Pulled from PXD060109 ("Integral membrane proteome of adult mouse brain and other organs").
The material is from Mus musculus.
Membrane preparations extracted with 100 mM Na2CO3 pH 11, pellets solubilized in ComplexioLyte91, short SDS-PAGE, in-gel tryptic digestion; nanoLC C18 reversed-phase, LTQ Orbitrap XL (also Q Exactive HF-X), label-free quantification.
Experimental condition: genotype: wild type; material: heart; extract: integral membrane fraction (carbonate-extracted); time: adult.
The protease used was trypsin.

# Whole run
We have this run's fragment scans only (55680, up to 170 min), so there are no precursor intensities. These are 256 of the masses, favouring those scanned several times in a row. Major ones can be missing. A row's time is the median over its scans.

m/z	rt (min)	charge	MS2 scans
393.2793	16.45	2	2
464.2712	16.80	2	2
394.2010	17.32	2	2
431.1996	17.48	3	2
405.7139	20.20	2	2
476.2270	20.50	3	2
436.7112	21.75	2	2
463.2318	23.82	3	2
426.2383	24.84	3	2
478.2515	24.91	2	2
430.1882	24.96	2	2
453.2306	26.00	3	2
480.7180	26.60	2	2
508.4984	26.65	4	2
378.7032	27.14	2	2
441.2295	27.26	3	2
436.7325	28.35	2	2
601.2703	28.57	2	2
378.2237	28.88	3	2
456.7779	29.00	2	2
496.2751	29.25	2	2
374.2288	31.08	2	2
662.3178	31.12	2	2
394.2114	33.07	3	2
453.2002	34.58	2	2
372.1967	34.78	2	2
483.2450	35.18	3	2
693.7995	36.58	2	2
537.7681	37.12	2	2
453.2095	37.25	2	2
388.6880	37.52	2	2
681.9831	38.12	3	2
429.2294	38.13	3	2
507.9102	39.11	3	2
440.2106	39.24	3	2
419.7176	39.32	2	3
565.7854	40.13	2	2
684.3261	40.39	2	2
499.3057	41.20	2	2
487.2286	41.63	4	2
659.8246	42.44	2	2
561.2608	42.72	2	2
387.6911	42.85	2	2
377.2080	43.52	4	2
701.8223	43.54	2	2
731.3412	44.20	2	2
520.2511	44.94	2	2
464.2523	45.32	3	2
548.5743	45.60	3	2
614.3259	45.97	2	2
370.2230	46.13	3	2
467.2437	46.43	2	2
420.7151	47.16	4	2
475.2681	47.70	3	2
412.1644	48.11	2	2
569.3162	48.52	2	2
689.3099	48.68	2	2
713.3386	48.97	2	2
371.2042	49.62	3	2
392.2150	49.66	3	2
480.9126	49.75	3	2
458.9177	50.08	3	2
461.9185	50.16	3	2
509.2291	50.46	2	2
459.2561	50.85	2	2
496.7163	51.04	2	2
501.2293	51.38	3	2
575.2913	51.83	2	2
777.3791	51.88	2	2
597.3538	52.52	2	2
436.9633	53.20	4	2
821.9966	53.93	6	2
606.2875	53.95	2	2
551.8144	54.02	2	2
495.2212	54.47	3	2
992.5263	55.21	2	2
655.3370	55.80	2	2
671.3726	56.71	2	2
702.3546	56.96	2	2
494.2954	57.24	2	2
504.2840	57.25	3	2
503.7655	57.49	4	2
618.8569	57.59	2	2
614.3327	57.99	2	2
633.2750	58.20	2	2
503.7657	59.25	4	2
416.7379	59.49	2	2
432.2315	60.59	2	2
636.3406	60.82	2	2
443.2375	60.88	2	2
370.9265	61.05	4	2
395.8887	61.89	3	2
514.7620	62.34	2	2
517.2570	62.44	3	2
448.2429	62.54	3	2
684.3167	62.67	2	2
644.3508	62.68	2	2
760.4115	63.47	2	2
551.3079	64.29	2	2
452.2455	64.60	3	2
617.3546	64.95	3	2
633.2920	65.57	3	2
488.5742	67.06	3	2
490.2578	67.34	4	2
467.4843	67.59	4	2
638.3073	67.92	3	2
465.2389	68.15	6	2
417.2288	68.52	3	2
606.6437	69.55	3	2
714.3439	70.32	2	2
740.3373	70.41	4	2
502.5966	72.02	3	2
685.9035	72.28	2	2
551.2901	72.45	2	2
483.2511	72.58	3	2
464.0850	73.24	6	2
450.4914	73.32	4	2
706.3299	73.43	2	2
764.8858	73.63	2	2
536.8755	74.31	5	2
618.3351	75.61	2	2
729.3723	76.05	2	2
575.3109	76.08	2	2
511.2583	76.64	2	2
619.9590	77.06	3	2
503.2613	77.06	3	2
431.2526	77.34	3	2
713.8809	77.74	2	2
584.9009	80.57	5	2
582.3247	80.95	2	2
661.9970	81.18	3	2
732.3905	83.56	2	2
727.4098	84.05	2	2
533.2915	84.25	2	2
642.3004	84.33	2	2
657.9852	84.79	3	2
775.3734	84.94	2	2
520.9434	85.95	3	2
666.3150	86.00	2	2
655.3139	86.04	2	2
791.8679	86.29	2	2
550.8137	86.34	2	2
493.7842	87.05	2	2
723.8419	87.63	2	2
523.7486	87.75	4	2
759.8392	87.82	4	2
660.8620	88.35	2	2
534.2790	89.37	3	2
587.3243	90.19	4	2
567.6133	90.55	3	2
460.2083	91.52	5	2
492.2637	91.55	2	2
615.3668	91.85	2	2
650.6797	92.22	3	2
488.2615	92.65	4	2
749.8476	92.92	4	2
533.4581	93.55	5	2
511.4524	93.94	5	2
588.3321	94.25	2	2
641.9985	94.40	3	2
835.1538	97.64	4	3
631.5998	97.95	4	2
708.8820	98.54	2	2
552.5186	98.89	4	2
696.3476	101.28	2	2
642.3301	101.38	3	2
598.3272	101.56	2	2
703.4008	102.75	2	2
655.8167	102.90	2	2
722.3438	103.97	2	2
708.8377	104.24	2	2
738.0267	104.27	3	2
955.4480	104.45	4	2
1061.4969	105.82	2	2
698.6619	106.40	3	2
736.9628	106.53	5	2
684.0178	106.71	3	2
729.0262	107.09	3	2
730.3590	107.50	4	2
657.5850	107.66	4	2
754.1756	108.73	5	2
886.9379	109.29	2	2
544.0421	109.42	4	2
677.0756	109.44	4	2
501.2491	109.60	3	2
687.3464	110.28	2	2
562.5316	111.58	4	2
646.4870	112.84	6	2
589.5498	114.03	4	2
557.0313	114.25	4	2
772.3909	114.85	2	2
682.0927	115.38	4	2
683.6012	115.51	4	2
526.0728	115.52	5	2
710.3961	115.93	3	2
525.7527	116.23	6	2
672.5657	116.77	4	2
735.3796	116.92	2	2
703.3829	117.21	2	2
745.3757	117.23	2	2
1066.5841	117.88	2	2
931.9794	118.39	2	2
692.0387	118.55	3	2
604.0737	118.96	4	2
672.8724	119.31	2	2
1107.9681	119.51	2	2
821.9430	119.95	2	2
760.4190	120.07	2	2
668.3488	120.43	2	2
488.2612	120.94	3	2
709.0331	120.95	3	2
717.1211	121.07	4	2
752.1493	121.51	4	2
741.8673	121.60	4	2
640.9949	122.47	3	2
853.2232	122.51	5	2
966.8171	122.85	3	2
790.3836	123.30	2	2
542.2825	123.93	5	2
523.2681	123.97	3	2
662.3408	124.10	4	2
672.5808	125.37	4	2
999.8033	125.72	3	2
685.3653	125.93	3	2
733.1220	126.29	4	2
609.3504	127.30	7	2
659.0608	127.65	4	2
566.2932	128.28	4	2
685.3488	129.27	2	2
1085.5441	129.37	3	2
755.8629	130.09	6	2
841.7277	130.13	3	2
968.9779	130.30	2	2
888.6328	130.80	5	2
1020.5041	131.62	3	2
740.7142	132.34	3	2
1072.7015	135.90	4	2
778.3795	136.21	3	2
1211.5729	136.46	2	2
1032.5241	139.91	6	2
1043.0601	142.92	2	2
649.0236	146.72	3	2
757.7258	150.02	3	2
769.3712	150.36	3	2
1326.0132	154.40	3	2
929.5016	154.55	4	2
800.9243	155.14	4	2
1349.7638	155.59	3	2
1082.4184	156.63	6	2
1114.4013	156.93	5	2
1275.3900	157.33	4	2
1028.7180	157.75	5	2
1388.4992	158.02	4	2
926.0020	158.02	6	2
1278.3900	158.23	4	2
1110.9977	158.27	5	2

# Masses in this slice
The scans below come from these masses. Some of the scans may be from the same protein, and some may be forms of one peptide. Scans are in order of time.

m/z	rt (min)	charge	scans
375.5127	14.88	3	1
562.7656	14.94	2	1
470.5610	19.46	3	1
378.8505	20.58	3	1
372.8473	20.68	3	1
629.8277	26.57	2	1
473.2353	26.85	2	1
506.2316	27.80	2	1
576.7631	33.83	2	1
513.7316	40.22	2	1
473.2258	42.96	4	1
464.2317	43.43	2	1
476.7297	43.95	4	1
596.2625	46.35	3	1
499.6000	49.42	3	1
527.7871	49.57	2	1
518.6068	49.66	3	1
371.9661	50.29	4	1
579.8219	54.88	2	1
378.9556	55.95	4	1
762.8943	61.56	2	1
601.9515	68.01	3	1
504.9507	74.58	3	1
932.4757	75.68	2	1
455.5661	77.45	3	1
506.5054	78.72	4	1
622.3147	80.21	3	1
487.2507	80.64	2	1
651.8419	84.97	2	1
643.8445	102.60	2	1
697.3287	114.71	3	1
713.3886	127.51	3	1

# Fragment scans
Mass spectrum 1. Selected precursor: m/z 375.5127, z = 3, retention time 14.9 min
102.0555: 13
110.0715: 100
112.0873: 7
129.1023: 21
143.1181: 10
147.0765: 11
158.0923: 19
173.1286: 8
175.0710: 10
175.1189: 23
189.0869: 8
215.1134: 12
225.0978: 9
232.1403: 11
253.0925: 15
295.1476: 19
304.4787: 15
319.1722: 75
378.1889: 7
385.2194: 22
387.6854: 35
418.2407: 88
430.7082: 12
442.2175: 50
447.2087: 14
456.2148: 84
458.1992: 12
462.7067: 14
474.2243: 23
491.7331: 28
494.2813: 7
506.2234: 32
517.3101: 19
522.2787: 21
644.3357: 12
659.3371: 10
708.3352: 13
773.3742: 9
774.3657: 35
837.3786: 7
Peaks accounted for: Imm-E = 102.0555; Imm-R-NH3 = 112.0873; y(1)-H2O = 129.1023; a(2) = 173.1286; y(7)-CH4SO++ = 430.7082; y(7)++ = 462.7067; y(8)-CH4SO++ = 474.2243; y(8)++ = 506.2234; y(5)-CH4SO = 644.3357; y(5) = 708.3352; y(6)-CH4SO = 773.3742; y(6) = 837.3786
Candidate: ISSEEERM[Oxidation]K, 90%
Source protein: MICOS complex subunit Mic19 (Chchd3, Q9CRB9)
Probably co-isolated: RVEHHDHAVVSGR/4 at m/z 375.45, with y(1) = 175.1189; y(2) = 232.1403; y(3) = 319.1722; b(3) = 385.2194; y(4) = 418.2407; y(5) = 517.3101; b(4) = 522.2787; b(5) = 659.3371; b(6) = 774.3657

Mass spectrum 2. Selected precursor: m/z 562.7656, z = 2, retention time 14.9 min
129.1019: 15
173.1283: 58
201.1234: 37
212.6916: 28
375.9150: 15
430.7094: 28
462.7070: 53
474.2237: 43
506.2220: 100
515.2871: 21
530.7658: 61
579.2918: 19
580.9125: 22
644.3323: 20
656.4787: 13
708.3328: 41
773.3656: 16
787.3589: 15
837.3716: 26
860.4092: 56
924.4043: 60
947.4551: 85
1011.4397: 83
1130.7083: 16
Same neutral mass as scan 1, in a different charge state and at about the same time. Shared peaks include that scan's y(5), y(6), y(7)++ and y(8)++.
Peaks accounted for: y(1)-H2O = 129.1019; a(2) = 173.1283; b(2) = 201.1234; y(7)-CH4SO++ = 430.7094; y(7)++ = 462.7070; y(8)-CH4SO++ = 474.2237; y(8)++ = 506.2220; precursor-CH4SO++ = 530.7658; y(4) = 579.2918; y(5)-CH4SO = 644.3323; y(5) = 708.3328; y(6) = 837.3716; y(7)-CH4SO = 860.4092; y(7) = 924.4043; y(8) = 1011.4397
Candidate: ISSEEERM[Oxidation]K, 99%
Source protein: MICOS complex subunit Mic19 (Chchd3, Q9CRB9)

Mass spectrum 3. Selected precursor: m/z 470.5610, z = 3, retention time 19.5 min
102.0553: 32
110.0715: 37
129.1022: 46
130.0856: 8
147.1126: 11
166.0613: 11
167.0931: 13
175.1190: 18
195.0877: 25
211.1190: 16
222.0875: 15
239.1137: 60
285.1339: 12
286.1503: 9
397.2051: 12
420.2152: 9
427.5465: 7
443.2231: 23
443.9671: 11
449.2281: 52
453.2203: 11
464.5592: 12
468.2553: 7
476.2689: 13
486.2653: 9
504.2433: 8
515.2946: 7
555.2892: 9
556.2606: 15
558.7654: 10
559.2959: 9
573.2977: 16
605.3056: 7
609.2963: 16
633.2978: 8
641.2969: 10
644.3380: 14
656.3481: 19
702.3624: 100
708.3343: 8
Peaks accounted for: a(1) = 102.0553; y(1)-H2O = 129.1022; y(1)-NH3 = 130.0856; y(1) = 147.1126; b(2) = 286.1503; y(10)+++ = 427.5465; precursor-CH4SO+++ = 449.2281; precursor-H2O+++ = 464.5592; b(4)-H2O = 468.2553; b(4) = 486.2653; y(4)-CH4SO = 515.2946; b(5)-H2O = 555.2892; b(9)++ = 558.7654; b(5) = 573.2977; y(5)-CH4SO = 644.3380; y(5) = 708.3343
Candidate: ERISSEEERM[Oxidation]K, 99%
Source protein: MICOS complex subunit Mic19 (Chchd3, Q9CRB9)

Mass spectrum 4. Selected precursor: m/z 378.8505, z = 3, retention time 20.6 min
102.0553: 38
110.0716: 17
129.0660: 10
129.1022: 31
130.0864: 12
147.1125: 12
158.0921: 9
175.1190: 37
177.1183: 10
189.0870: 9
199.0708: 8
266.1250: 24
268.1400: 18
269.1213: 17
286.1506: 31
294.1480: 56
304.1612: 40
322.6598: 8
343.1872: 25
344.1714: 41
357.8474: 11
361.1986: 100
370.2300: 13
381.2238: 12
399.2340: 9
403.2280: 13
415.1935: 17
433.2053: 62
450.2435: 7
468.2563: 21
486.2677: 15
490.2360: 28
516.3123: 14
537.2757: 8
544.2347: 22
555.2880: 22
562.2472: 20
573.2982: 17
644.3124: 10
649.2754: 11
Relative to scan 3, this peptide measures about 275.13 Da lighter. Shared peaks include scan 3's b(2), b(4) and b(5). Moved by the same mass: scan 3's y(5) to 433.2053 (y(3) here).
Peaks accounted for: a(1) = 102.0553; y(1)-NH3 = 158.0921; y(1) = 175.1190; b(2)-H2O = 268.1400; b(2)-NH3 = 269.1213; b(2) = 286.1506; y(2) = 304.1612; b(3)-H2O = 381.2238; b(3) = 399.2340; y(3)-H2O = 415.1935; y(3) = 433.2053; b(4)-H2O = 468.2563; b(4) = 486.2677; y(4)-H2O = 544.2347; b(5)-H2O = 555.2880; y(4) = 562.2472; b(5) = 573.2982; y(5) = 649.2754
Candidate: ERISSEEER, 99%
Source protein: MICOS complex subunit Mic19 (Chchd3, Q9CRB9)

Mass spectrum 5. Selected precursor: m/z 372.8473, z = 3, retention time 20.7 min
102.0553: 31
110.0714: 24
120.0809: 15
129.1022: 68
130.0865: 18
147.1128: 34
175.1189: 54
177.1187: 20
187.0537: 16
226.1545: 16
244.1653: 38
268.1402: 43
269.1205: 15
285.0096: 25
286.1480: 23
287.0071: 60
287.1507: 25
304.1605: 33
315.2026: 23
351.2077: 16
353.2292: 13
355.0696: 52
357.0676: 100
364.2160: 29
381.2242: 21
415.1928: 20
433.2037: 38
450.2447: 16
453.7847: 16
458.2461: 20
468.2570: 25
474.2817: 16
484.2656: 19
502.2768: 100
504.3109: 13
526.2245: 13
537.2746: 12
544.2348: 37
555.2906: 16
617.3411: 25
Against scan 4, this peptide measures about 18.01 Da lighter. Shared peaks include scan 4's b(2), y(1), y(2) and y(3). Shifted by that mass: that scan's y(4) to 544.2348.
Peaks accounted for: a(1) = 102.0553; y(1) = 175.1189; b(2)-H2O = 268.1402; b(2)-NH3 = 269.1205; b(2) = 286.1480; b(5)++ = 287.1507; y(2) = 304.1605; b(3)-H2O = 381.2242; y(3)-H2O = 415.1928; y(3) = 433.2037; b(4)-H2O = 468.2570; y(4)-H2O = 526.2245; y(4) = 544.2348; b(5)-H2O = 555.2906
Candidate: ERISSE[Dehydrated]EER, 55%; else ERIS[Dehydrated]SEEER, 25%
The site of the modification is ambiguous.
Source protein: MICOS complex subunit Mic19 (Chchd3, Q9CRB9), if the peptide is right

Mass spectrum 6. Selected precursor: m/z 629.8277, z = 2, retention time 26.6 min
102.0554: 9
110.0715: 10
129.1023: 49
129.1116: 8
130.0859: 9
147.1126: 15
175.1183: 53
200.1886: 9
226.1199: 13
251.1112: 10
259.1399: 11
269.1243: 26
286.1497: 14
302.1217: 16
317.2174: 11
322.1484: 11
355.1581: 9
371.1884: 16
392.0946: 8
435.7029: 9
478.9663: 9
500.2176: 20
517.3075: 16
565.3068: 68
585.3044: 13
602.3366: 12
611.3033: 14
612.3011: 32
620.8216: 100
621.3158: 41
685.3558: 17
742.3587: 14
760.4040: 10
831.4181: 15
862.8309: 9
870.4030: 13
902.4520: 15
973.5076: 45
Peaks accounted for: a(1) = 102.0554; Imm-R = 129.1116; y(1) = 175.1183; y(2)-NH3 = 259.1399; b(2)-NH3 = 269.1243; b(2) = 286.1497; internal EQL = 371.1884; b(8)++ = 435.7029; y(4) = 517.3075; y(10)++ = 565.3068; precursor-H2O++ = 620.8216; precursor-NH3++ = 621.3158; b(7) = 742.3587; y(6) = 760.4040; y(7) = 831.4181; b(8) = 870.4030; y(8) = 902.4520; y(9) = 973.5076
Candidate: ERAAANEQLTR, 99%
Source protein: MICOS complex subunit Mic19 (Chchd3, Q9CRB9)

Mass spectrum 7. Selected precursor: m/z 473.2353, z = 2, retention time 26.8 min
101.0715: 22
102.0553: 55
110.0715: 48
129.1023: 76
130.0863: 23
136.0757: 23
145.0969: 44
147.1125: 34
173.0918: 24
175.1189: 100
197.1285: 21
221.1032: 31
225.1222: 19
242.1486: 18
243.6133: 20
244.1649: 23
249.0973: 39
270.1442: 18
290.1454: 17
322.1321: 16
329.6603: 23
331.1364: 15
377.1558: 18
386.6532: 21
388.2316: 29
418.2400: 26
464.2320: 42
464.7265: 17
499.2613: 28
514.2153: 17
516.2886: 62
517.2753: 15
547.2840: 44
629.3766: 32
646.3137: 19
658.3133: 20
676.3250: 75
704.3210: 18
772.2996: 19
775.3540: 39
Peaks accounted for: no assignments
Candidate: no reliable match

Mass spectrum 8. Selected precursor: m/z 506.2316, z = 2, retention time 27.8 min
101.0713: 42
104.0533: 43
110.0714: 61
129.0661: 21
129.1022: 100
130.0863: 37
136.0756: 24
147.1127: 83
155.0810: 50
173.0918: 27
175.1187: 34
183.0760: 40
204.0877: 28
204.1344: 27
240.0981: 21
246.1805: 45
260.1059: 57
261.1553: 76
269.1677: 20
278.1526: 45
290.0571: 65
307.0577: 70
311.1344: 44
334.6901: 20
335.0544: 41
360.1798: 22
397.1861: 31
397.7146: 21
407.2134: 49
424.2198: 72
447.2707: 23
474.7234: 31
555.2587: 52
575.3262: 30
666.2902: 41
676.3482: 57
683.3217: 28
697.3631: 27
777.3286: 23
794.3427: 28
Peaks accounted for: Imm-Q = 101.0713; Imm-M = 104.0533; y(1)-H2O = 129.1022; y(1)-NH3 = 130.0863; Imm-Y = 136.0756; y(1) = 147.1127; a(2) = 173.0918; b(2)-H2O = 183.0760; y(2) = 204.1344; y(3) = 261.1553; b(3)-H2O = 311.1344; y(4) = 424.2198; y(5) = 555.2587; y(6)-NH3 = 666.2902; y(6) = 683.3217; y(7)-NH3 = 794.3427
Candidate: EAQQMYGGK, 99%
Source protein: Prostaglandin E synthase 2 (Ptges2, Q8BWM0)

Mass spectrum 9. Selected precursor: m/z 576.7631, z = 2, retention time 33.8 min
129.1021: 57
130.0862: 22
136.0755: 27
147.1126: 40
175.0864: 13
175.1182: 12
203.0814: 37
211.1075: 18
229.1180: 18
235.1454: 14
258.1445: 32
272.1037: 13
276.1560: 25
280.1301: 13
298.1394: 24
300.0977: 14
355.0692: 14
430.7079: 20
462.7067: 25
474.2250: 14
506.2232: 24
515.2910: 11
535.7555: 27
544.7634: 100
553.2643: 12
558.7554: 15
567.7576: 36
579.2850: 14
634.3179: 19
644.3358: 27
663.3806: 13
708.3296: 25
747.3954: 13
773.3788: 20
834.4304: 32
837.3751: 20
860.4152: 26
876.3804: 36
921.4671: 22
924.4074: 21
Against scan 2, the neutral mass is about 28.00 Da heavier. Shared peaks include that scan's y(4), y(5), y(6), y(7), y(7)++ and y(8)++. Shifted by that mass: scan 2's b(2) to 229.1180.
Peaks accounted for: y(1)-H2O = 129.1021; y(1)-NH3 = 130.0862; y(1) = 147.1126; b(2)-H2O = 211.1075; b(2) = 229.1180; b(3)-H2O = 298.1394; y(7)-CH4SO++ = 430.7079; y(7)++ = 462.7067; y(8)-CH4SO++ = 474.2250; y(8)++ = 506.2232; y(4)-CH4SO = 515.2910; precursor-CH4SO++ = 544.7634; precursor-H2O++ = 567.7576; y(4) = 579.2850; y(5)-CH4SO = 644.3358; y(5) = 708.3296; y(6)-CH4SO = 773.3788; y(6) = 837.3751; y(7) = 924.4074
Candidate: [Formyl]-ISSEEERM[Oxidation]K, 90%
Source protein: MICOS complex subunit Mic19 (Chchd3, Q9CRB9)

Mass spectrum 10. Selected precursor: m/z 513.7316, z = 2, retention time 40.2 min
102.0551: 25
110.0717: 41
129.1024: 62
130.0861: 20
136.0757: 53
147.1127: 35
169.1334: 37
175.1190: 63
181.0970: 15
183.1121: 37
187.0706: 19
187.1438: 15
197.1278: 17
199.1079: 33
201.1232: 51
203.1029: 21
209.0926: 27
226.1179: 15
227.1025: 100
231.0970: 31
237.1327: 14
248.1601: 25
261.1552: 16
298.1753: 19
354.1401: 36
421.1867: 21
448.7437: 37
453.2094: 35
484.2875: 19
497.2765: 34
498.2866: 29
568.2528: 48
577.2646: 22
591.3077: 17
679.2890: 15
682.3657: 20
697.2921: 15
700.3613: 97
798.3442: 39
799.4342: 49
Peaks accounted for: a(1) = 102.0551; y(1)-H2O = 129.1024; y(1)-NH3 = 130.0861; y(1) = 147.1127; a(2) = 201.1232; y(2) = 261.1552; y(3) = 421.1867; y(4) = 568.2528; y(5)-H2O = 679.2890; y(5) = 697.2921; y(6) = 798.3442
Candidate: EVTEFC[Carbamidomethyl]NK, 99%
Source protein: Prostaglandin E synthase 2 (Ptges2, Q8BWM0)

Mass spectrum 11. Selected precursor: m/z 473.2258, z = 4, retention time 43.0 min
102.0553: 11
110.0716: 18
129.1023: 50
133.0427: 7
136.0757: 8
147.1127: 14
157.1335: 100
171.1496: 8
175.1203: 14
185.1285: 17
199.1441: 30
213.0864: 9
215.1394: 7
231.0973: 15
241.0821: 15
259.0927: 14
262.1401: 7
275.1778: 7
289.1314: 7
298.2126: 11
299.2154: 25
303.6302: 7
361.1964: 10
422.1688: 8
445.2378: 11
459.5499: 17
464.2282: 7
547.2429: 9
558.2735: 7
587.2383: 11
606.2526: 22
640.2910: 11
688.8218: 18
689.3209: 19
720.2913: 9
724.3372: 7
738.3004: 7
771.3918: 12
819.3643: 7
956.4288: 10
Peaks accounted for: Imm-E = 102.0553; Imm-H = 110.0716; Imm-C(cam) = 133.0427; a(2) = 157.1335; b(2) = 185.1285; internal EE-CO = 231.0973; internal EE-H2O = 241.0821; internal EE = 259.0927; y(2) = 262.1401; internal C[Carbamidomethyl]K = 289.1314; y(5)++ = 303.6302; y(3) = 422.1688; y(12)+++ = 459.5499; y(9)++ = 547.2429; internal PSVHH = 558.2735; y(5) = 606.2526; y(11)++ = 640.2910; y(12)++ = 688.8218; y(12)++ M+1 = 689.3209; y(6) = 720.2913; y(13)++ = 724.3372; y(7) = 819.3643; y(8) = 956.4288
Candidate: AIEEAPSVHHVNPSC[Carbamidomethyl]KD, 99%
Source protein: Prostaglandin E synthase 2 (Ptges2, Q8BWM0)

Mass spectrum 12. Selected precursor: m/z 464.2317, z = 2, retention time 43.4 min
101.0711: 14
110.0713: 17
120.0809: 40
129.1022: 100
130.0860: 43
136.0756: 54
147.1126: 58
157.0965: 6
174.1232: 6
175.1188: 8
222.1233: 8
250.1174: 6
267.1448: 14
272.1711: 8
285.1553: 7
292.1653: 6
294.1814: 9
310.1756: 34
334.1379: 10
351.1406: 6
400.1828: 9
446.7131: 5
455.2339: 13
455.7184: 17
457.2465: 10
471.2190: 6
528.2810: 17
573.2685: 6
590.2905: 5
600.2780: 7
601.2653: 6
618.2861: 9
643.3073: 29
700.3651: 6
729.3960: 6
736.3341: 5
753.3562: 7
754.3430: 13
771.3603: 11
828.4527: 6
Peaks accounted for: Imm-Q = 101.0711; Imm-F = 120.0809; a(1) = 129.1022; y(1)-NH3 = 130.0860; Imm-Y = 136.0756; y(1) = 147.1126; b(1) = 157.0965; b(2)-H2O = 267.1448; b(2) = 285.1553; y(2)-H2O = 292.1653; y(2) = 310.1756; internal DAF = 334.1379; b(3) = 400.1828; precursor-NH3++ = 455.7184; y(3) = 457.2465; b(4) = 471.2190; y(4) = 528.2810; a(5) = 590.2905; b(5)-H2O = 600.2780; b(5)-NH3 = 601.2653; b(5) = 618.2861; y(5) = 643.3073; y(6)-H2O = 753.3562; y(6)-NH3 = 754.3430; y(6) = 771.3603
Candidate: [Formyl]-KQDAFYK, 90%
Source protein: MICOS complex subunit Mic19 (Chchd3, Q9CRB9)

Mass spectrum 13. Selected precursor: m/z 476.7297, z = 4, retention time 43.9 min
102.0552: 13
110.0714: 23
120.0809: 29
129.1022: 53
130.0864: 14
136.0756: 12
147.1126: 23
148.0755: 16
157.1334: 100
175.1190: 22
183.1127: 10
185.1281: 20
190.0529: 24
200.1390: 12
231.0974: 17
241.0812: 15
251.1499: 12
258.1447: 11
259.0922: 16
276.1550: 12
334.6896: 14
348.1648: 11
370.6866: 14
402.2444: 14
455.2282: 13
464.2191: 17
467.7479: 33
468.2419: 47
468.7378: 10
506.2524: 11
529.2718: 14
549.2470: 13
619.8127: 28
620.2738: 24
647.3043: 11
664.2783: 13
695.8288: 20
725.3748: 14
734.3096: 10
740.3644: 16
Peaks accounted for: Imm-E = 102.0552; Imm-H = 110.0714; a(2) = 157.1334; b(2) = 185.1281; y(2)-H2O = 258.1447; y(2) = 276.1550; y(12)+++ = 464.2191; y(5) = 620.2738; y(11)++ = 647.3043; y(12)++ = 695.8288; y(6) = 734.3096
Candidate: AIEEAPSVHHVNPSC[Carbamidomethyl]KD[Methyl], 25%; else AIEEAPSVHHVNPSC[Carbamidomethyl]K[Methyl]D, 15%
The site of the modification is ambiguous.
Source protein: Prostaglandin E synthase 2 (Ptges2, Q8BWM0), if the peptide is right

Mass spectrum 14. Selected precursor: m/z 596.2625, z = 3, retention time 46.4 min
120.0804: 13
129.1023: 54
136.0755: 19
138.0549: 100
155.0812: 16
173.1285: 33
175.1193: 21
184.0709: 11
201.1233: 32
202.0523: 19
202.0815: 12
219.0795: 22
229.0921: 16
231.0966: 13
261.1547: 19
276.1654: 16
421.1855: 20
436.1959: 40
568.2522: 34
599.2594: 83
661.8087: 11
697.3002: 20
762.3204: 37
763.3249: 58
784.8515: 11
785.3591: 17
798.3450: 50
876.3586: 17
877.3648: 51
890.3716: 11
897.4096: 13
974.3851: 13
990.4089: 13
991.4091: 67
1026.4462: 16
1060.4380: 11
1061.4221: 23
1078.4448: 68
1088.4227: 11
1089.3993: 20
Compared with scan 10, the neutral mass is about 760.32 Da heavier. The peaks in common include that scan's y(2), y(3), y(4), y(5) and y(6).
Peaks accounted for: Imm-F = 120.0804; y(1)-H2O = 129.1023; b(2)-CH4SO = 155.0812; b(2) = 219.0795; y(2) = 261.1547; y(3) = 421.1855; y(4) = 568.2522; y(11)-NH3++ = 661.8087; y(5) = 697.3002; y(13)++ = 784.8515; y(13)++ M+1 = 785.3591; y(6) = 798.3450; b(8) = 890.3716; y(7) = 897.4096; y(8) = 1026.4462
Candidate: AM[Oxidation]NDQGKEVTEFC[Carbamidomethyl]NK, 99%
Source protein: Prostaglandin E synthase 2 (Ptges2, Q8BWM0)

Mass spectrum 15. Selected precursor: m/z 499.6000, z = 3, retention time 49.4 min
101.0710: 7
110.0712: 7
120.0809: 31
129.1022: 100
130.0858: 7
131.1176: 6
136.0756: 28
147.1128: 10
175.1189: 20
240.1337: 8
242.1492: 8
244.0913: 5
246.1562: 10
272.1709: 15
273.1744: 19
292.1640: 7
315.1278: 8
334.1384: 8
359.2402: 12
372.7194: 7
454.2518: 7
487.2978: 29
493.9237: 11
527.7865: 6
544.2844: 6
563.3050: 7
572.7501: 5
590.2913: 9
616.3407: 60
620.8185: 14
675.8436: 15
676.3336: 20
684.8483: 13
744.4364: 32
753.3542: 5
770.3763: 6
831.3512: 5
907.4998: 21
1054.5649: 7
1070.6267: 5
Peaks accounted for: Imm-Q = 101.0710; b(2)-H2O++ = 120.0809; Imm-Y = 136.0756; y(1) = 175.1189; b(2)-NH3 = 240.1337; internal QL = 242.1492; internal QD = 244.0913; y(2) = 246.1562; internal YK = 292.1640; internal QDA = 315.1278; internal DAF = 334.1384; y(3) = 359.2402; y(6)++ = 372.7194; y(7)++ = 454.2518; y(4) = 487.2978; precursor-NH3+++ = 493.9237; y(8)++ = 527.7865; y(9)++ = 563.3050; b(5) = 590.2913; y(5) = 616.3407; y(10)++ = 620.8185; y(11)-H2O++ = 675.8436; y(11)-NH3++ = 676.3336; y(11)++ = 684.8483; y(6) = 744.4364; b(6) = 753.3542; y(7) = 907.4998; y(8) = 1054.5649
Candidate: KQDAFYKEQLAR, 99%
Source protein: MICOS complex subunit Mic19 (Chchd3, Q9CRB9)

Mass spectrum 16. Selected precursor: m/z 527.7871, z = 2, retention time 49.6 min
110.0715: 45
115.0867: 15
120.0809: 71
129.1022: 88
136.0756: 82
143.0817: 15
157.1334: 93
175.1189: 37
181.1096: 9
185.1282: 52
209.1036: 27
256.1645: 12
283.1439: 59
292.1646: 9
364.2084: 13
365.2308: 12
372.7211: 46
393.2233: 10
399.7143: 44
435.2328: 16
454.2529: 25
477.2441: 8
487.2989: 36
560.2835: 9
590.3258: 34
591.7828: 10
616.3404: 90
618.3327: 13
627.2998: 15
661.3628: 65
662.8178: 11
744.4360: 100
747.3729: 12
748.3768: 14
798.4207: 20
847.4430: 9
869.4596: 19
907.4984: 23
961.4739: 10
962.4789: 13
Against scan 15, the neutral mass is about 442.22 Da lighter. Recurring here: that scan's y(1), y(4), y(5), y(6), y(6)++, y(7) and y(7)++.
Peaks accounted for: Imm-F = 120.0809; Imm-Y = 136.0756; internal LA-CO = 157.1334; y(1) = 175.1189; internal LA = 185.1282; a(2) = 283.1439; internal YK = 292.1646; y(6)-NH3++ = 364.2084; y(6)++ = 372.7211; y(7)++ = 454.2529; y(4) = 487.2989; y(5) = 616.3404; y(6) = 744.4360; y(7) = 907.4984
Candidate: FYKEQLAR, 99%
Source protein: MICOS complex subunit Mic19 (Chchd3, Q9CRB9)

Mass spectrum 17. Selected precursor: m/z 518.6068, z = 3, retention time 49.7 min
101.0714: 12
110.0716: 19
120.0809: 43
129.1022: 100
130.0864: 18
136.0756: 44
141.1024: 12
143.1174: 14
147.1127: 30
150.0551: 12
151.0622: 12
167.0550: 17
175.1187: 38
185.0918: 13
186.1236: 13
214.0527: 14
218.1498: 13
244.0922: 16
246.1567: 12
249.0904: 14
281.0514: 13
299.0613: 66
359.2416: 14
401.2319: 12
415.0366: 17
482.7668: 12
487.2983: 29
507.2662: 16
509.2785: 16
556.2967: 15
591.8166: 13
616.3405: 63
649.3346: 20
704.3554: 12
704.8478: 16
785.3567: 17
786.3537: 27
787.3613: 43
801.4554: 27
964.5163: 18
Compared with scan 15, this peptide measures about 57.02 Da heavier. Recurring here: scan 15's y(1), y(2), y(3), y(4) and y(5). Shifted by that mass, divided by the ion's charge: that scan's y(6) to 801.4554, y(6)++ to 401.2319, y(7) to 964.5163, y(7)++ to 482.7668, y(8)++ to 556.2967.
Peaks accounted for: Imm-Q = 101.0714; b(2)-H2O++ = 120.0809; Imm-Y = 136.0756; y(1) = 175.1187; internal QD = 244.0922; y(2) = 246.1567; y(3) = 359.2416; y(6)++ = 401.2319; y(7)++ = 482.7668; y(4) = 487.2983; y(8)++ = 556.2967; y(9)++ = 591.8166; y(5) = 616.3405; y(10)++ = 649.3346; y(11)-H2O++ = 704.3554; y(11)-NH3++ = 704.8478; y(6) = 801.4554; y(7) = 964.5163
Candidate: KQDAFYK[Carbamidomethyl]EQLAR, 90%
Source protein: MICOS complex subunit Mic19 (Chchd3, Q9CRB9)

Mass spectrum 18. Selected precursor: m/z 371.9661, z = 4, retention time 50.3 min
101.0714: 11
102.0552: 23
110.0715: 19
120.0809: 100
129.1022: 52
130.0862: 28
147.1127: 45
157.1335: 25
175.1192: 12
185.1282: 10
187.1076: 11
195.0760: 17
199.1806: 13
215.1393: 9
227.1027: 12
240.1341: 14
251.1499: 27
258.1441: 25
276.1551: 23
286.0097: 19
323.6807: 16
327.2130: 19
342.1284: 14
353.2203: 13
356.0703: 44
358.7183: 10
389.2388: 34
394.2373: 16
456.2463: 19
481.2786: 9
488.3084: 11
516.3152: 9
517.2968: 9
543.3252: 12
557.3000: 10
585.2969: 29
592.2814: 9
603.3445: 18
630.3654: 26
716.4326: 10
Peaks accounted for: Imm-Q = 101.0714; Imm-E = 102.0552; b(2)-NH3++ = 120.0809; y(1)-H2O = 129.1022; y(1)-NH3 = 130.0862; y(1) = 147.1127; b(3) = 327.2130; y(6)++ = 358.7183; y(7)++ = 394.2373; a(5) = 557.3000; b(5) = 585.2969; y(5) = 603.3445; y(6) = 716.4326
Candidate: RVAEELALEQAKK, 99%
Source protein: MICOS complex subunit Mic19 (Chchd3, Q9CRB9)

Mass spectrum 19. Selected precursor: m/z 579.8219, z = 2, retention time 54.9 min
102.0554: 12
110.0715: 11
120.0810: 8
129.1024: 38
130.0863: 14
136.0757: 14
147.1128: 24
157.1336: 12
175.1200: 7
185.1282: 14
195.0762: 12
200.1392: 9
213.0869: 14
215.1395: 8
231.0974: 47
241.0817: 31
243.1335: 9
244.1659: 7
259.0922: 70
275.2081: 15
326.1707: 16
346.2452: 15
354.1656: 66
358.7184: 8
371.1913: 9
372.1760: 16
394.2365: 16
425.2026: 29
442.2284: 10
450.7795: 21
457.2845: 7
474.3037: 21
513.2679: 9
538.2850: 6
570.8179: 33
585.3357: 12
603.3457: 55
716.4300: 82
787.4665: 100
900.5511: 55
Against scan 18, the neutral mass is about 326.21 Da lighter. Shared peaks include scan 18's y(1), y(5), y(6), y(6)++ and y(7)++. Shifted by that mass: that scan's b(5) to 259.0922 (b(2) here).
Peaks accounted for: a(1) = 102.0554; y(1)-H2O = 129.1024; y(1)-NH3 = 130.0863; y(1) = 147.1128; internal LA-CO = 157.1336; internal LA = 185.1282; internal AK = 200.1392; internal EL-CO = 215.1395; a(2) = 231.0974; b(2)-H2O = 241.0817; internal EL = 243.1335; b(2) = 259.0922; y(2) = 275.2081; y(3) = 346.2452; b(3)-H2O = 354.1656; y(6)++ = 358.7184; internal LEQ = 371.1913; b(3) = 372.1760; y(7)++ = 394.2365; b(4)-H2O = 425.2026; internal ALEQ = 442.2284; y(8)++ = 450.7795; y(4) = 474.3037; b(5)-H2O = 538.2850; precursor-H2O++ = 570.8179; y(5)-H2O = 585.3357; y(5) = 603.3457; y(6) = 716.4300; y(7) = 787.4665; y(8) = 900.5511
Candidate: EELALEQAKK, 99%
Source protein: MICOS complex subunit Mic19 (Chchd3, Q9CRB9)

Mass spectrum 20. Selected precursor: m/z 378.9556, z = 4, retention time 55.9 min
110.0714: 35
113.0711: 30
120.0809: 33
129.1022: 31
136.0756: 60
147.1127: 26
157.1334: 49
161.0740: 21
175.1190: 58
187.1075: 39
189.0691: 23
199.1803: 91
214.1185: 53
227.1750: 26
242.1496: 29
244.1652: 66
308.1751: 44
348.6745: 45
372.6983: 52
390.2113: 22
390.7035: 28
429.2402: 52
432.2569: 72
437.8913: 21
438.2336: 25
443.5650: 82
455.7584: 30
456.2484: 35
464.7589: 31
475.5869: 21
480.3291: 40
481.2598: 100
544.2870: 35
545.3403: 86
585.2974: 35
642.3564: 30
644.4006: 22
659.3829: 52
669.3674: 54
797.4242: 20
Peaks accounted for: Imm-H = 110.0714; Imm-F = 120.0809; a(2) = 157.1334; y(1) = 175.1190; y(4)++ = 308.1751; y(5)++ = 372.6983; y(6)++ = 429.2402; y(10)+++ = 443.5650; y(7)-H2O++ = 455.7584; y(7)++ = 464.7589; y(11)+++ = 481.2598; b(5) = 585.2974
Candidate: AIRDEAIEHFRR, 99%
Source protein: Complex I intermediate-associated protein 30, mitochondrial (Ndufaf1, Q9CWX2)

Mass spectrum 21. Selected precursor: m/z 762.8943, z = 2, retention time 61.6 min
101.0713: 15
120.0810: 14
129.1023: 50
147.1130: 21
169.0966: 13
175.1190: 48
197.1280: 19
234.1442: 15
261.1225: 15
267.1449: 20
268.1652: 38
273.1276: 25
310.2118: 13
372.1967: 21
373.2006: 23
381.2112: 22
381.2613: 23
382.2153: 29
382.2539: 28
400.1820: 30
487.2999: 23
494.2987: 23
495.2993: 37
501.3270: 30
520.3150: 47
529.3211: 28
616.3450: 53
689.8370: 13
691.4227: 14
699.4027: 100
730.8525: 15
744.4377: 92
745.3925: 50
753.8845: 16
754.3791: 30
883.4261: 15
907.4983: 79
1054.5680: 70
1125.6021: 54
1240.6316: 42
Peaks accounted for: no assignments
Candidate: unknown

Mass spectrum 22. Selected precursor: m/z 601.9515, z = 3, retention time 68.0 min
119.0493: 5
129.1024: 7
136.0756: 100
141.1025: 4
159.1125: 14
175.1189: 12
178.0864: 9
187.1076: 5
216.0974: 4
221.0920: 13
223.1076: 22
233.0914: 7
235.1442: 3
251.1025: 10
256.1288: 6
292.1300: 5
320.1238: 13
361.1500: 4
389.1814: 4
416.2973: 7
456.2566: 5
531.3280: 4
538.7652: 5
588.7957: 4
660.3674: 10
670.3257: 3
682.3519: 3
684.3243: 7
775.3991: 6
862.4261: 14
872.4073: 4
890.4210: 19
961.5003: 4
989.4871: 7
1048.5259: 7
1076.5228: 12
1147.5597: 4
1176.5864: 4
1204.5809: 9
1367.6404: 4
Peaks accounted for: Imm-Y = 136.0756; internal SV-CO = 159.1125; y(1) = 175.1189; internal SV = 187.1076; internal GAS = 216.0974; internal YG = 221.0920; a(2) = 223.1076; b(2)-H2O = 233.0914; b(2) = 251.1025; internal YGA = 292.1300; b(3)-H2O = 320.1238; y(3) = 416.2973; y(4) = 531.3280; y(9)++ = 538.7652; y(5) = 660.3674; y(12)++ = 684.3243; y(6) = 775.3991; y(7)-H2O = 872.4073; y(7) = 890.4210; y(8) = 989.4871; y(9) = 1076.5228; y(10) = 1147.5597; y(11) = 1204.5809; y(12) = 1367.6404
Candidate: YSSVYGASVS[Formyl]DEDLKR, 80%; else YSSVYGAS[Formyl]VSDEDLKR, 5%
The site of the modification is ambiguous.
Source protein: MICOS complex subunit Mic19 (Chchd3, Q9CRB9)

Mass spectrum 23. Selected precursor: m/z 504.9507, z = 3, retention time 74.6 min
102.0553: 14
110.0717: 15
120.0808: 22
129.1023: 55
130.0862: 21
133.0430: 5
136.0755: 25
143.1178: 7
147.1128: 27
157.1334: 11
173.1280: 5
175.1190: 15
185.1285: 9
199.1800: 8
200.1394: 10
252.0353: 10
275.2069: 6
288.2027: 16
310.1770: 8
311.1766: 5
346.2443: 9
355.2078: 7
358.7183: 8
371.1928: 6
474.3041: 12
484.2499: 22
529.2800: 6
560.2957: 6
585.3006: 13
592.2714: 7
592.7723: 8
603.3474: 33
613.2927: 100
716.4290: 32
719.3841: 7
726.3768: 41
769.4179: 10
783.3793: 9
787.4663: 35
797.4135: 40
Against scan 18, the neutral mass is about 27.99 Da heavier. Recurring here: scan 18's y(1), y(5), y(6) and y(6)++. Shifted by that mass: that scan's b(3) to 355.2078, b(5) to 613.2927.
Peaks accounted for: Imm-E = 102.0553; y(1)-H2O = 129.1023; y(1)-NH3 = 130.0862; y(1) = 147.1128; internal LA-CO = 157.1334; internal LA = 185.1285; internal AK = 200.1394; y(2) = 275.2069; y(3) = 346.2443; b(3) = 355.2078; y(6)++ = 358.7183; internal LEQ = 371.1928; y(4) = 474.3041; b(4) = 484.2499; a(5) = 585.3006; y(5) = 603.3474; b(5) = 613.2927; y(6) = 716.4290; b(6) = 726.3768; a(7) = 769.4179; y(7) = 787.4663; b(7) = 797.4135
Candidate: [Formyl]-RVAEELALEQAKK, 85%
Source protein: MICOS complex subunit Mic19 (Chchd3, Q9CRB9)

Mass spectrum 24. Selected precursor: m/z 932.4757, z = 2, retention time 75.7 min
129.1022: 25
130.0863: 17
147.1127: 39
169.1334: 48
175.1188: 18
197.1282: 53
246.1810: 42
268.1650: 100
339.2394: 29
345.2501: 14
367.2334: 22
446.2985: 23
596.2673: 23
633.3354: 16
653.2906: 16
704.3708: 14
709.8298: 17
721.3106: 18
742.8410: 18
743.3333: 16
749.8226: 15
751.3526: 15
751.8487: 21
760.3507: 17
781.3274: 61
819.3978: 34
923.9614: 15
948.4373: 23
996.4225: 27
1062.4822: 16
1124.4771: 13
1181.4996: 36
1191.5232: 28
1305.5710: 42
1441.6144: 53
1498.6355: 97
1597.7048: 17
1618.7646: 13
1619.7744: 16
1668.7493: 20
Peaks accounted for: y(1)-H2O = 129.1022; y(1)-NH3 = 130.0863; y(1) = 147.1127; y(2) = 246.1810; y(3) = 345.2501; y(4) = 446.2985; b(10)++ = 596.2673; b(5) = 633.3354; b(11)++ = 653.2906; b(6) = 704.3708; b(12)++ = 709.8298; b(13)-H2O++ = 751.3526; b(13)-NH3++ = 751.8487; b(13)++ = 760.3507; b(7) = 819.3978; precursor-NH3++ = 923.9614; b(8) = 948.4373; b(9) = 1062.4822; b(10) = 1191.5232; b(11) = 1305.5710; b(14) = 1618.7646; b(14) M+1 = 1619.7744
Candidate: RVTFEADENENITVVK, 99%
Source protein: MICOS complex subunit Mic19 (Chchd3, Q9CRB9)

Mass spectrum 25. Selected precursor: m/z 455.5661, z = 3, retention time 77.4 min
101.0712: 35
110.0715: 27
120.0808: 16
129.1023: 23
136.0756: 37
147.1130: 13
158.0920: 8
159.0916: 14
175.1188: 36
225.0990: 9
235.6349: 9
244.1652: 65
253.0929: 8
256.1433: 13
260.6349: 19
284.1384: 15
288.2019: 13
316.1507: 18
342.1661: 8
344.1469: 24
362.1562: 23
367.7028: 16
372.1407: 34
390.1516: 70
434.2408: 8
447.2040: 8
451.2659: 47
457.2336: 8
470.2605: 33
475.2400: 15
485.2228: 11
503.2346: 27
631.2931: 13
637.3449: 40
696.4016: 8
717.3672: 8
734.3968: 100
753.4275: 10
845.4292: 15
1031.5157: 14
Peaks accounted for: Imm-Q = 101.0712; Imm-H = 110.0715; Imm-Y = 136.0756; y(1)-NH3 = 158.0920; Imm-W = 159.0916; y(1) = 175.1188; a(2) = 225.0990; b(2) = 253.0929; internal PW-CO = 256.1433; internal PW = 284.1384; y(2) = 288.2019; b(5)++ = 316.1507; a(3) = 362.1562; y(5)++ = 367.7028; b(3)-H2O = 372.1407; b(3) = 390.1516; y(3)-NH3 = 434.2408; internal PWY = 447.2040; y(3) = 451.2659; a(4) = 475.2400; b(4)-H2O = 485.2228; b(4) = 503.2346; b(5) = 631.2931; y(4) = 637.3449; y(5)-NH3 = 717.3672; y(5) = 734.3968; y(6)-NH3 = 845.4292
Candidate: [Formyl]-HSHIQPWYLR, 60%; else HS[Formyl]HIQPWYLR, 25%
The site of the modification is ambiguous.
Source protein: Prostaglandin E synthase 2 (Ptges2, Q8BWM0)

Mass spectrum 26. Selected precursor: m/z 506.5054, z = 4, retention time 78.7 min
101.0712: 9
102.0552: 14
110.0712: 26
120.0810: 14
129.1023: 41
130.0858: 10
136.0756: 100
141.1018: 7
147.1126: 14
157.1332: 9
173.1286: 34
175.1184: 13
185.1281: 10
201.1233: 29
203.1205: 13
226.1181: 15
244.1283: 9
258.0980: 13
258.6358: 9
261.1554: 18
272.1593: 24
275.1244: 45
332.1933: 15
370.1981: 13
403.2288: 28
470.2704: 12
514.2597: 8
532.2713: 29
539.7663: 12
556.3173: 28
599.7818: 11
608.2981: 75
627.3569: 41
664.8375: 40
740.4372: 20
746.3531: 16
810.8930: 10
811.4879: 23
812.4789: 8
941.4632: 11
Peaks accounted for: Imm-Q = 101.0712; Imm-E = 102.0552; Imm-H = 110.0712; y(1)-H2O = 129.1023; y(1)-NH3 = 130.0858; Imm-Y = 136.0756; y(1) = 147.1126; y(2)-NH3 = 244.1283; b(4)++ = 258.6358; y(2) = 261.1554; b(2) = 275.1244; y(3) = 332.1933; b(3)-H2O = 370.1981; y(4) = 403.2288; internal DVRV = 470.2704; y(5)-H2O = 514.2597; y(5) = 532.2713; b(10)-NH3++ = 599.7818; b(10)++ = 608.2981; b(11)++ = 664.8375; b(13)++ = 810.8930
Candidate: HHLQDDVRVDLYEAANK, 99%
Source protein: Prostaglandin E synthase 2 (Ptges2, Q8BWM0)
Probably co-isolated: SLALAGNPLR/2 at m/z 506.30, with y(1) = 175.1184; b(2) = 201.1233; b(3) = 272.1593; y(5) = 556.3173; y(6) = 627.3569; y(7) = 740.4372

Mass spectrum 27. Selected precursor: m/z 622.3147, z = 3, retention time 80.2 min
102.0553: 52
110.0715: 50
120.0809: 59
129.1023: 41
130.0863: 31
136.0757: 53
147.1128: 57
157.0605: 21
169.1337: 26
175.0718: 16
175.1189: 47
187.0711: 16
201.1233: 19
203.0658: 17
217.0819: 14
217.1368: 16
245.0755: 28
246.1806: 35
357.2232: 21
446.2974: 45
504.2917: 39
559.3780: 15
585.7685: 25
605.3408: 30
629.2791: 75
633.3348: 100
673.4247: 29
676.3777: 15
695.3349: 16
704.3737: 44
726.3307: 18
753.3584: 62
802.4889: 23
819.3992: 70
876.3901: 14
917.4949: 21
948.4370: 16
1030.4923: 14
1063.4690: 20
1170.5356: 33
Compared with scan 24, the neutral mass is about 0.99 Da heavier. Recurring here: scan 24's b(5), b(6), b(7), b(8), y(1), y(2) and y(4). Shifted by that mass: scan 24's b(9) to 1063.4690.
Peaks accounted for: Imm-E = 102.0553; b(2)-NH3++ = 120.0809; y(1)-H2O = 129.1023; y(1)-NH3 = 130.0863; y(1) = 147.1128; internal AD = 187.0711; internal VT = 201.1233; internal DE-CO = 217.0819; internal DE = 245.0755; y(2) = 246.1806; b(3) = 357.2232; y(4) = 446.2974; b(4) = 504.2917; y(5) = 559.3780; a(5) = 605.3408; b(5) = 633.3348; y(6) = 673.4247; a(6) = 676.3777; b(6) = 704.3737; b(7) = 819.3992; y(8) = 917.4949; b(8) = 948.4370; b(9) = 1063.4690
Candidate: RVTFEADEN[Deamidated]ENITVVK, 98%
Source protein: MICOS complex subunit Mic19 (Chchd3, Q9CRB9)

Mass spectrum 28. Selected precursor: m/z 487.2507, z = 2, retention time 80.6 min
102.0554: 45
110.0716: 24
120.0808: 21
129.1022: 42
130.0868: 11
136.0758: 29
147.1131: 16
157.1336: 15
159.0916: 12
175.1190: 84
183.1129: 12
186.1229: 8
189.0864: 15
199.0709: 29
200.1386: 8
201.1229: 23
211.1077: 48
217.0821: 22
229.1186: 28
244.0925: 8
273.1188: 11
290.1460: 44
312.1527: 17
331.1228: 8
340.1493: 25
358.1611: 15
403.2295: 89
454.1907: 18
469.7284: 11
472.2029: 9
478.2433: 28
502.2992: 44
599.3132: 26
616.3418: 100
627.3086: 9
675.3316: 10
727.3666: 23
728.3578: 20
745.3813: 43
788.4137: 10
Peaks accounted for: Imm-E = 102.0554; y(1) = 175.1190; internal SE-CO = 189.0864; internal SE-H2O = 199.0709; a(2) = 201.1229; b(2)-H2O = 211.1077; internal SE = 217.0821; b(2) = 229.1186; internal EN = 244.0925; y(2)-NH3 = 273.1188; y(2) = 290.1460; internal SEN = 331.1228; b(3)-H2O = 340.1493; b(3) = 358.1611; y(3) = 403.2295; b(4)-H2O = 454.1907; b(4) = 472.2029; precursor-H2O++ = 478.2433; y(4) = 502.2992; y(5)-NH3 = 599.3132; y(5) = 616.3418; y(6)-H2O = 727.3666; y(6)-NH3 = 728.3578; y(6) = 745.3813
Candidate: [Formyl]-LSENVIDR, 85%
Source protein: MICOS complex subunit Mic19 (Chchd3, Q9CRB9)

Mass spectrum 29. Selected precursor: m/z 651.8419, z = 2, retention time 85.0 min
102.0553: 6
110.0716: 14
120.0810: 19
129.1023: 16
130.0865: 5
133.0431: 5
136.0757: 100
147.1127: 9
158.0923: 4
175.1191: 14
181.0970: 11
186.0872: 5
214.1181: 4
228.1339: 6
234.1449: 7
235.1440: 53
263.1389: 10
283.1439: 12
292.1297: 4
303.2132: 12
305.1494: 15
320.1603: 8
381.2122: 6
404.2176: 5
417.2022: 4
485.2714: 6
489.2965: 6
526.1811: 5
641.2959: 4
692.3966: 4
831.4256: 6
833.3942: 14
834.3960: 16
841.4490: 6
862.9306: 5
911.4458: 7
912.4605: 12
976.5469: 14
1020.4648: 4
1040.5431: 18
Peaks accounted for: y(1)-H2O = 129.1023; y(1)-NH3 = 130.0865; Imm-Y = 136.0757; y(1) = 147.1127; internal AAA = 214.1181; internal VGA = 228.1339; y(2) = 234.1449; a(2) = 235.1440; b(2) = 263.1389; b(3) = 320.1603; y(7) = 841.4490; y(10)-CH4SO = 976.5469; y(10) = 1040.5431
Candidate: YVGAAAM[Oxidation]YLISK, 90%
Source protein: Prostaglandin E synthase 2 (Ptges2, Q8BWM0)

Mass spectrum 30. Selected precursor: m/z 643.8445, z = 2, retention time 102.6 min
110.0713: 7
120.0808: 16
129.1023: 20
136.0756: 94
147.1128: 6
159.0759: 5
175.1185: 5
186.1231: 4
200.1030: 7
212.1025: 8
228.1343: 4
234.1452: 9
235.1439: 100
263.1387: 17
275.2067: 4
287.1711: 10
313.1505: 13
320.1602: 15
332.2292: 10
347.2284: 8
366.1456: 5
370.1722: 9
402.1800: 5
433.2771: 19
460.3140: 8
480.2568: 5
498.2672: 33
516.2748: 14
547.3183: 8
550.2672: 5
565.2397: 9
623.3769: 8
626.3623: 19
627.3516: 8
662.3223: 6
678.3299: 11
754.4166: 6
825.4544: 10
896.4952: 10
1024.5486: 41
Compared with scan 29, this peptide measures about 15.99 Da lighter. The peaks in common include that scan's b(2), b(3), y(1) and y(2). Moved by the same mass: scan 29's y(7) to 825.4544, y(10) to 1024.5486.
Peaks accounted for: y(1)-H2O = 129.1023; Imm-Y = 136.0756; y(1) = 147.1128; internal GAA = 200.1030; internal VGA = 228.1343; y(2) = 234.1452; a(2) = 235.1439; b(2) = 263.1387; b(3) = 320.1602; y(3) = 347.2284; internal AMY = 366.1456; y(4) = 460.3140; y(5) = 623.3769; y(6) = 754.4166; y(7) = 825.4544; y(8) = 896.4952; y(10) = 1024.5486
Candidate: YVGAAAMYLISK, 99%
Source protein: Prostaglandin E synthase 2 (Ptges2, Q8BWM0)

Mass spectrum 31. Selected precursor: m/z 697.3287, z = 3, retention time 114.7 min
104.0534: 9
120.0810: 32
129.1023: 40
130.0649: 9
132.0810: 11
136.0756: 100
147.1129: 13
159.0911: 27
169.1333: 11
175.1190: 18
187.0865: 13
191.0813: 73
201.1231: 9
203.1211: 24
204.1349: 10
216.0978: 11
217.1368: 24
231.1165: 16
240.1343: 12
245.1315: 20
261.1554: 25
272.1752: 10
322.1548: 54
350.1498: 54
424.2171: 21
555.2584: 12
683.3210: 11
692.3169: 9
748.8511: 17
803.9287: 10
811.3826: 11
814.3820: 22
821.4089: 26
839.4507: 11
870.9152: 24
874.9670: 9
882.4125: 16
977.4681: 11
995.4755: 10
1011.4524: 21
Compared with scan 8, the neutral mass is about 1078.52 Da heavier. The peaks in common include scan 8's y(1), y(2), y(3), y(4), y(5) and y(6).
Peaks accounted for: Imm-M = 104.0534; y(1)-H2O = 129.1023; Imm-Y = 136.0756; y(1) = 147.1129; Imm-W = 159.0911; y(2) = 204.1349; internal LM-CO = 217.1368; internal LM = 245.1315; y(3) = 261.1554; a(2) = 322.1548; b(2) = 350.1498; y(4) = 424.2171; y(5) = 555.2584; y(6) = 683.3210; y(12)++ = 692.3169; y(13)++ = 748.8511; y(7) = 811.3826; y(14)++ = 814.3820; y(15)++ = 870.9152; y(8) = 882.4125; y(9) = 1011.4524
Candidate: YWLMLDEKEAQQMYGGK, 99%
Source protein: Prostaglandin E synthase 2 (Ptges2, Q8BWM0)

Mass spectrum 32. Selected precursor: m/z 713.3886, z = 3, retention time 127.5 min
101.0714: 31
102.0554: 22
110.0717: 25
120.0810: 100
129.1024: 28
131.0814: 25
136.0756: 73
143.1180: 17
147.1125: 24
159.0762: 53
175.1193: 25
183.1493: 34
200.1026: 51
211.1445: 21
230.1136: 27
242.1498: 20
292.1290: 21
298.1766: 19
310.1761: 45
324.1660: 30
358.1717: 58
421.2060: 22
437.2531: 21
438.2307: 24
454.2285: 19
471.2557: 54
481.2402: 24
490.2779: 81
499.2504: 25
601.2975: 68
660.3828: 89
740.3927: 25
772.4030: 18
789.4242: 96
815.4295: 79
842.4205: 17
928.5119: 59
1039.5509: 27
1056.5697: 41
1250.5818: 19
Peaks accounted for: Imm-Q = 101.0714; y(1)-H2O = 129.1024; a(2) = 131.0814; Imm-Y = 136.0756; y(1) = 147.1125; b(2) = 159.0762; internal LP-CO = 183.1493; internal AQ = 200.1026; internal LP = 211.1445; b(3) = 230.1136; internal QL = 242.1498; internal YQ = 292.1290; internal PLS = 298.1766; y(2) = 310.1761; b(4) = 358.1717; y(3)-NH3 = 421.2060; y(3) = 438.2307; b(5)-NH3 = 454.2285; b(5) = 471.2557; internal PLSNS = 499.2504; y(4) = 601.2975; y(6) = 815.4295; y(7) = 928.5119; y(8)-NH3 = 1039.5509; y(8) = 1056.5697
Candidate: SAAQLPLSNSLQLTLYQYK, 99%
Source protein: Prostaglandin E synthase 2 (Ptges2, Q8BWM0)
Probably co-isolated: SVHITFSSFENVEGLPAFR/3 at m/z 713.03, with y(1) = 175.1193; b(3) = 324.1660; b(4) = 437.2531; y(4) = 490.2779; y(6) = 660.3828; b(7) = 772.4030; y(7) = 789.4242

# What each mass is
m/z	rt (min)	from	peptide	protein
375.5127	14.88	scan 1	ISSEEERM[Oxidation]K	Chchd3
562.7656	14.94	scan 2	ISSEEERM[Oxidation]K	Chchd3
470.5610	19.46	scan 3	ERISSEEERM[Oxidation]K	Chchd3
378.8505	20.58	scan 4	ERISSEEER	Chchd3
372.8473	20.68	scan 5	ERISSE[Dehydrated]EER (uncertain)	Chchd3, if the peptide is right
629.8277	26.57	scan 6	ERAAANEQLTR	Chchd3
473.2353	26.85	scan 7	no label	-
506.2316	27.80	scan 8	EAQQMYGGK	Ptges2
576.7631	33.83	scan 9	[Formyl]-ISSEEERM[Oxidation]K	Chchd3
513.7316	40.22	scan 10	EVTEFC[Carbamidomethyl]NK	Ptges2
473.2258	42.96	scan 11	AIEEAPSVHHVNPSC[Carbamidomethyl]KD	Ptges2
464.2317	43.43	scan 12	[Formyl]-KQDAFYK	Chchd3
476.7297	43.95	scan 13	AIEEAPSVHHVNPSC[Carbamidomethyl]KD[Methyl] (only a guess)	Ptges2, if the peptide is right
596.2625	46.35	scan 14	AM[Oxidation]NDQGKEVTEFC[Carbamidomethyl]NK	Ptges2
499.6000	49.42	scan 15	KQDAFYKEQLAR	Chchd3
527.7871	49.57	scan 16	FYKEQLAR	Chchd3
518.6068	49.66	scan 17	KQDAFYK[Carbamidomethyl]EQLAR	Chchd3
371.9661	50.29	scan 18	RVAEELALEQAKK	Chchd3
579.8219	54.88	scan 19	EELALEQAKK	Chchd3
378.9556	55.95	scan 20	AIRDEAIEHFRR	Ndufaf1
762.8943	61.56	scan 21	no label	-
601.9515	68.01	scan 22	YSSVYGASVS[Formyl]DEDLKR (site uncertain)	Chchd3
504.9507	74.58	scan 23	[Formyl]-RVAEELALEQAKK	Chchd3
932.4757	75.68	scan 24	RVTFEADENENITVVK	Chchd3
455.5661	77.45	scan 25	[Formyl]-HSHIQPWYLR (site uncertain)	Ptges2
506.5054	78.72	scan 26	HHLQDDVRVDLYEAANK	Ptges2
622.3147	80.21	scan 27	RVTFEADEN[Deamidated]ENITVVK	Chchd3
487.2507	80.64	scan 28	[Formyl]-LSENVIDR	Chchd3
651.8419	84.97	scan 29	YVGAAAM[Oxidation]YLISK	Ptges2
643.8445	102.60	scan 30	YVGAAAMYLISK	Ptges2
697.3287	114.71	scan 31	YWLMLDEKEAQQMYGGK	Ptges2
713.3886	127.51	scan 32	SAAQLPLSNSLQLTLYQYK	Ptges2

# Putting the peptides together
- Scans 1, 2, 3, 4, 6, 9, 12, 15, 16, 17, 18, 19, 22, 23, 24, 27 and 28: 12 peptides of MICOS complex subunit Mic19 (Chchd3, Q9CRB9). These scans cover residues 9-24, 28-35, 49-77, 94-104, 109-119 and 136-147 of its 227 residues. Scan 5 may belong here too.
- Scans 8, 10, 11, 14, 25, 26, 29, 30, 31 and 32: 9 peptides of Prostaglandin E synthase 2 (Ptges2, Q8BWM0). These scans cover residues 89-107, 193-224, 279-290, 296-312, 355-364 and 368-384 of its 384 residues. Scan 13 may belong here too.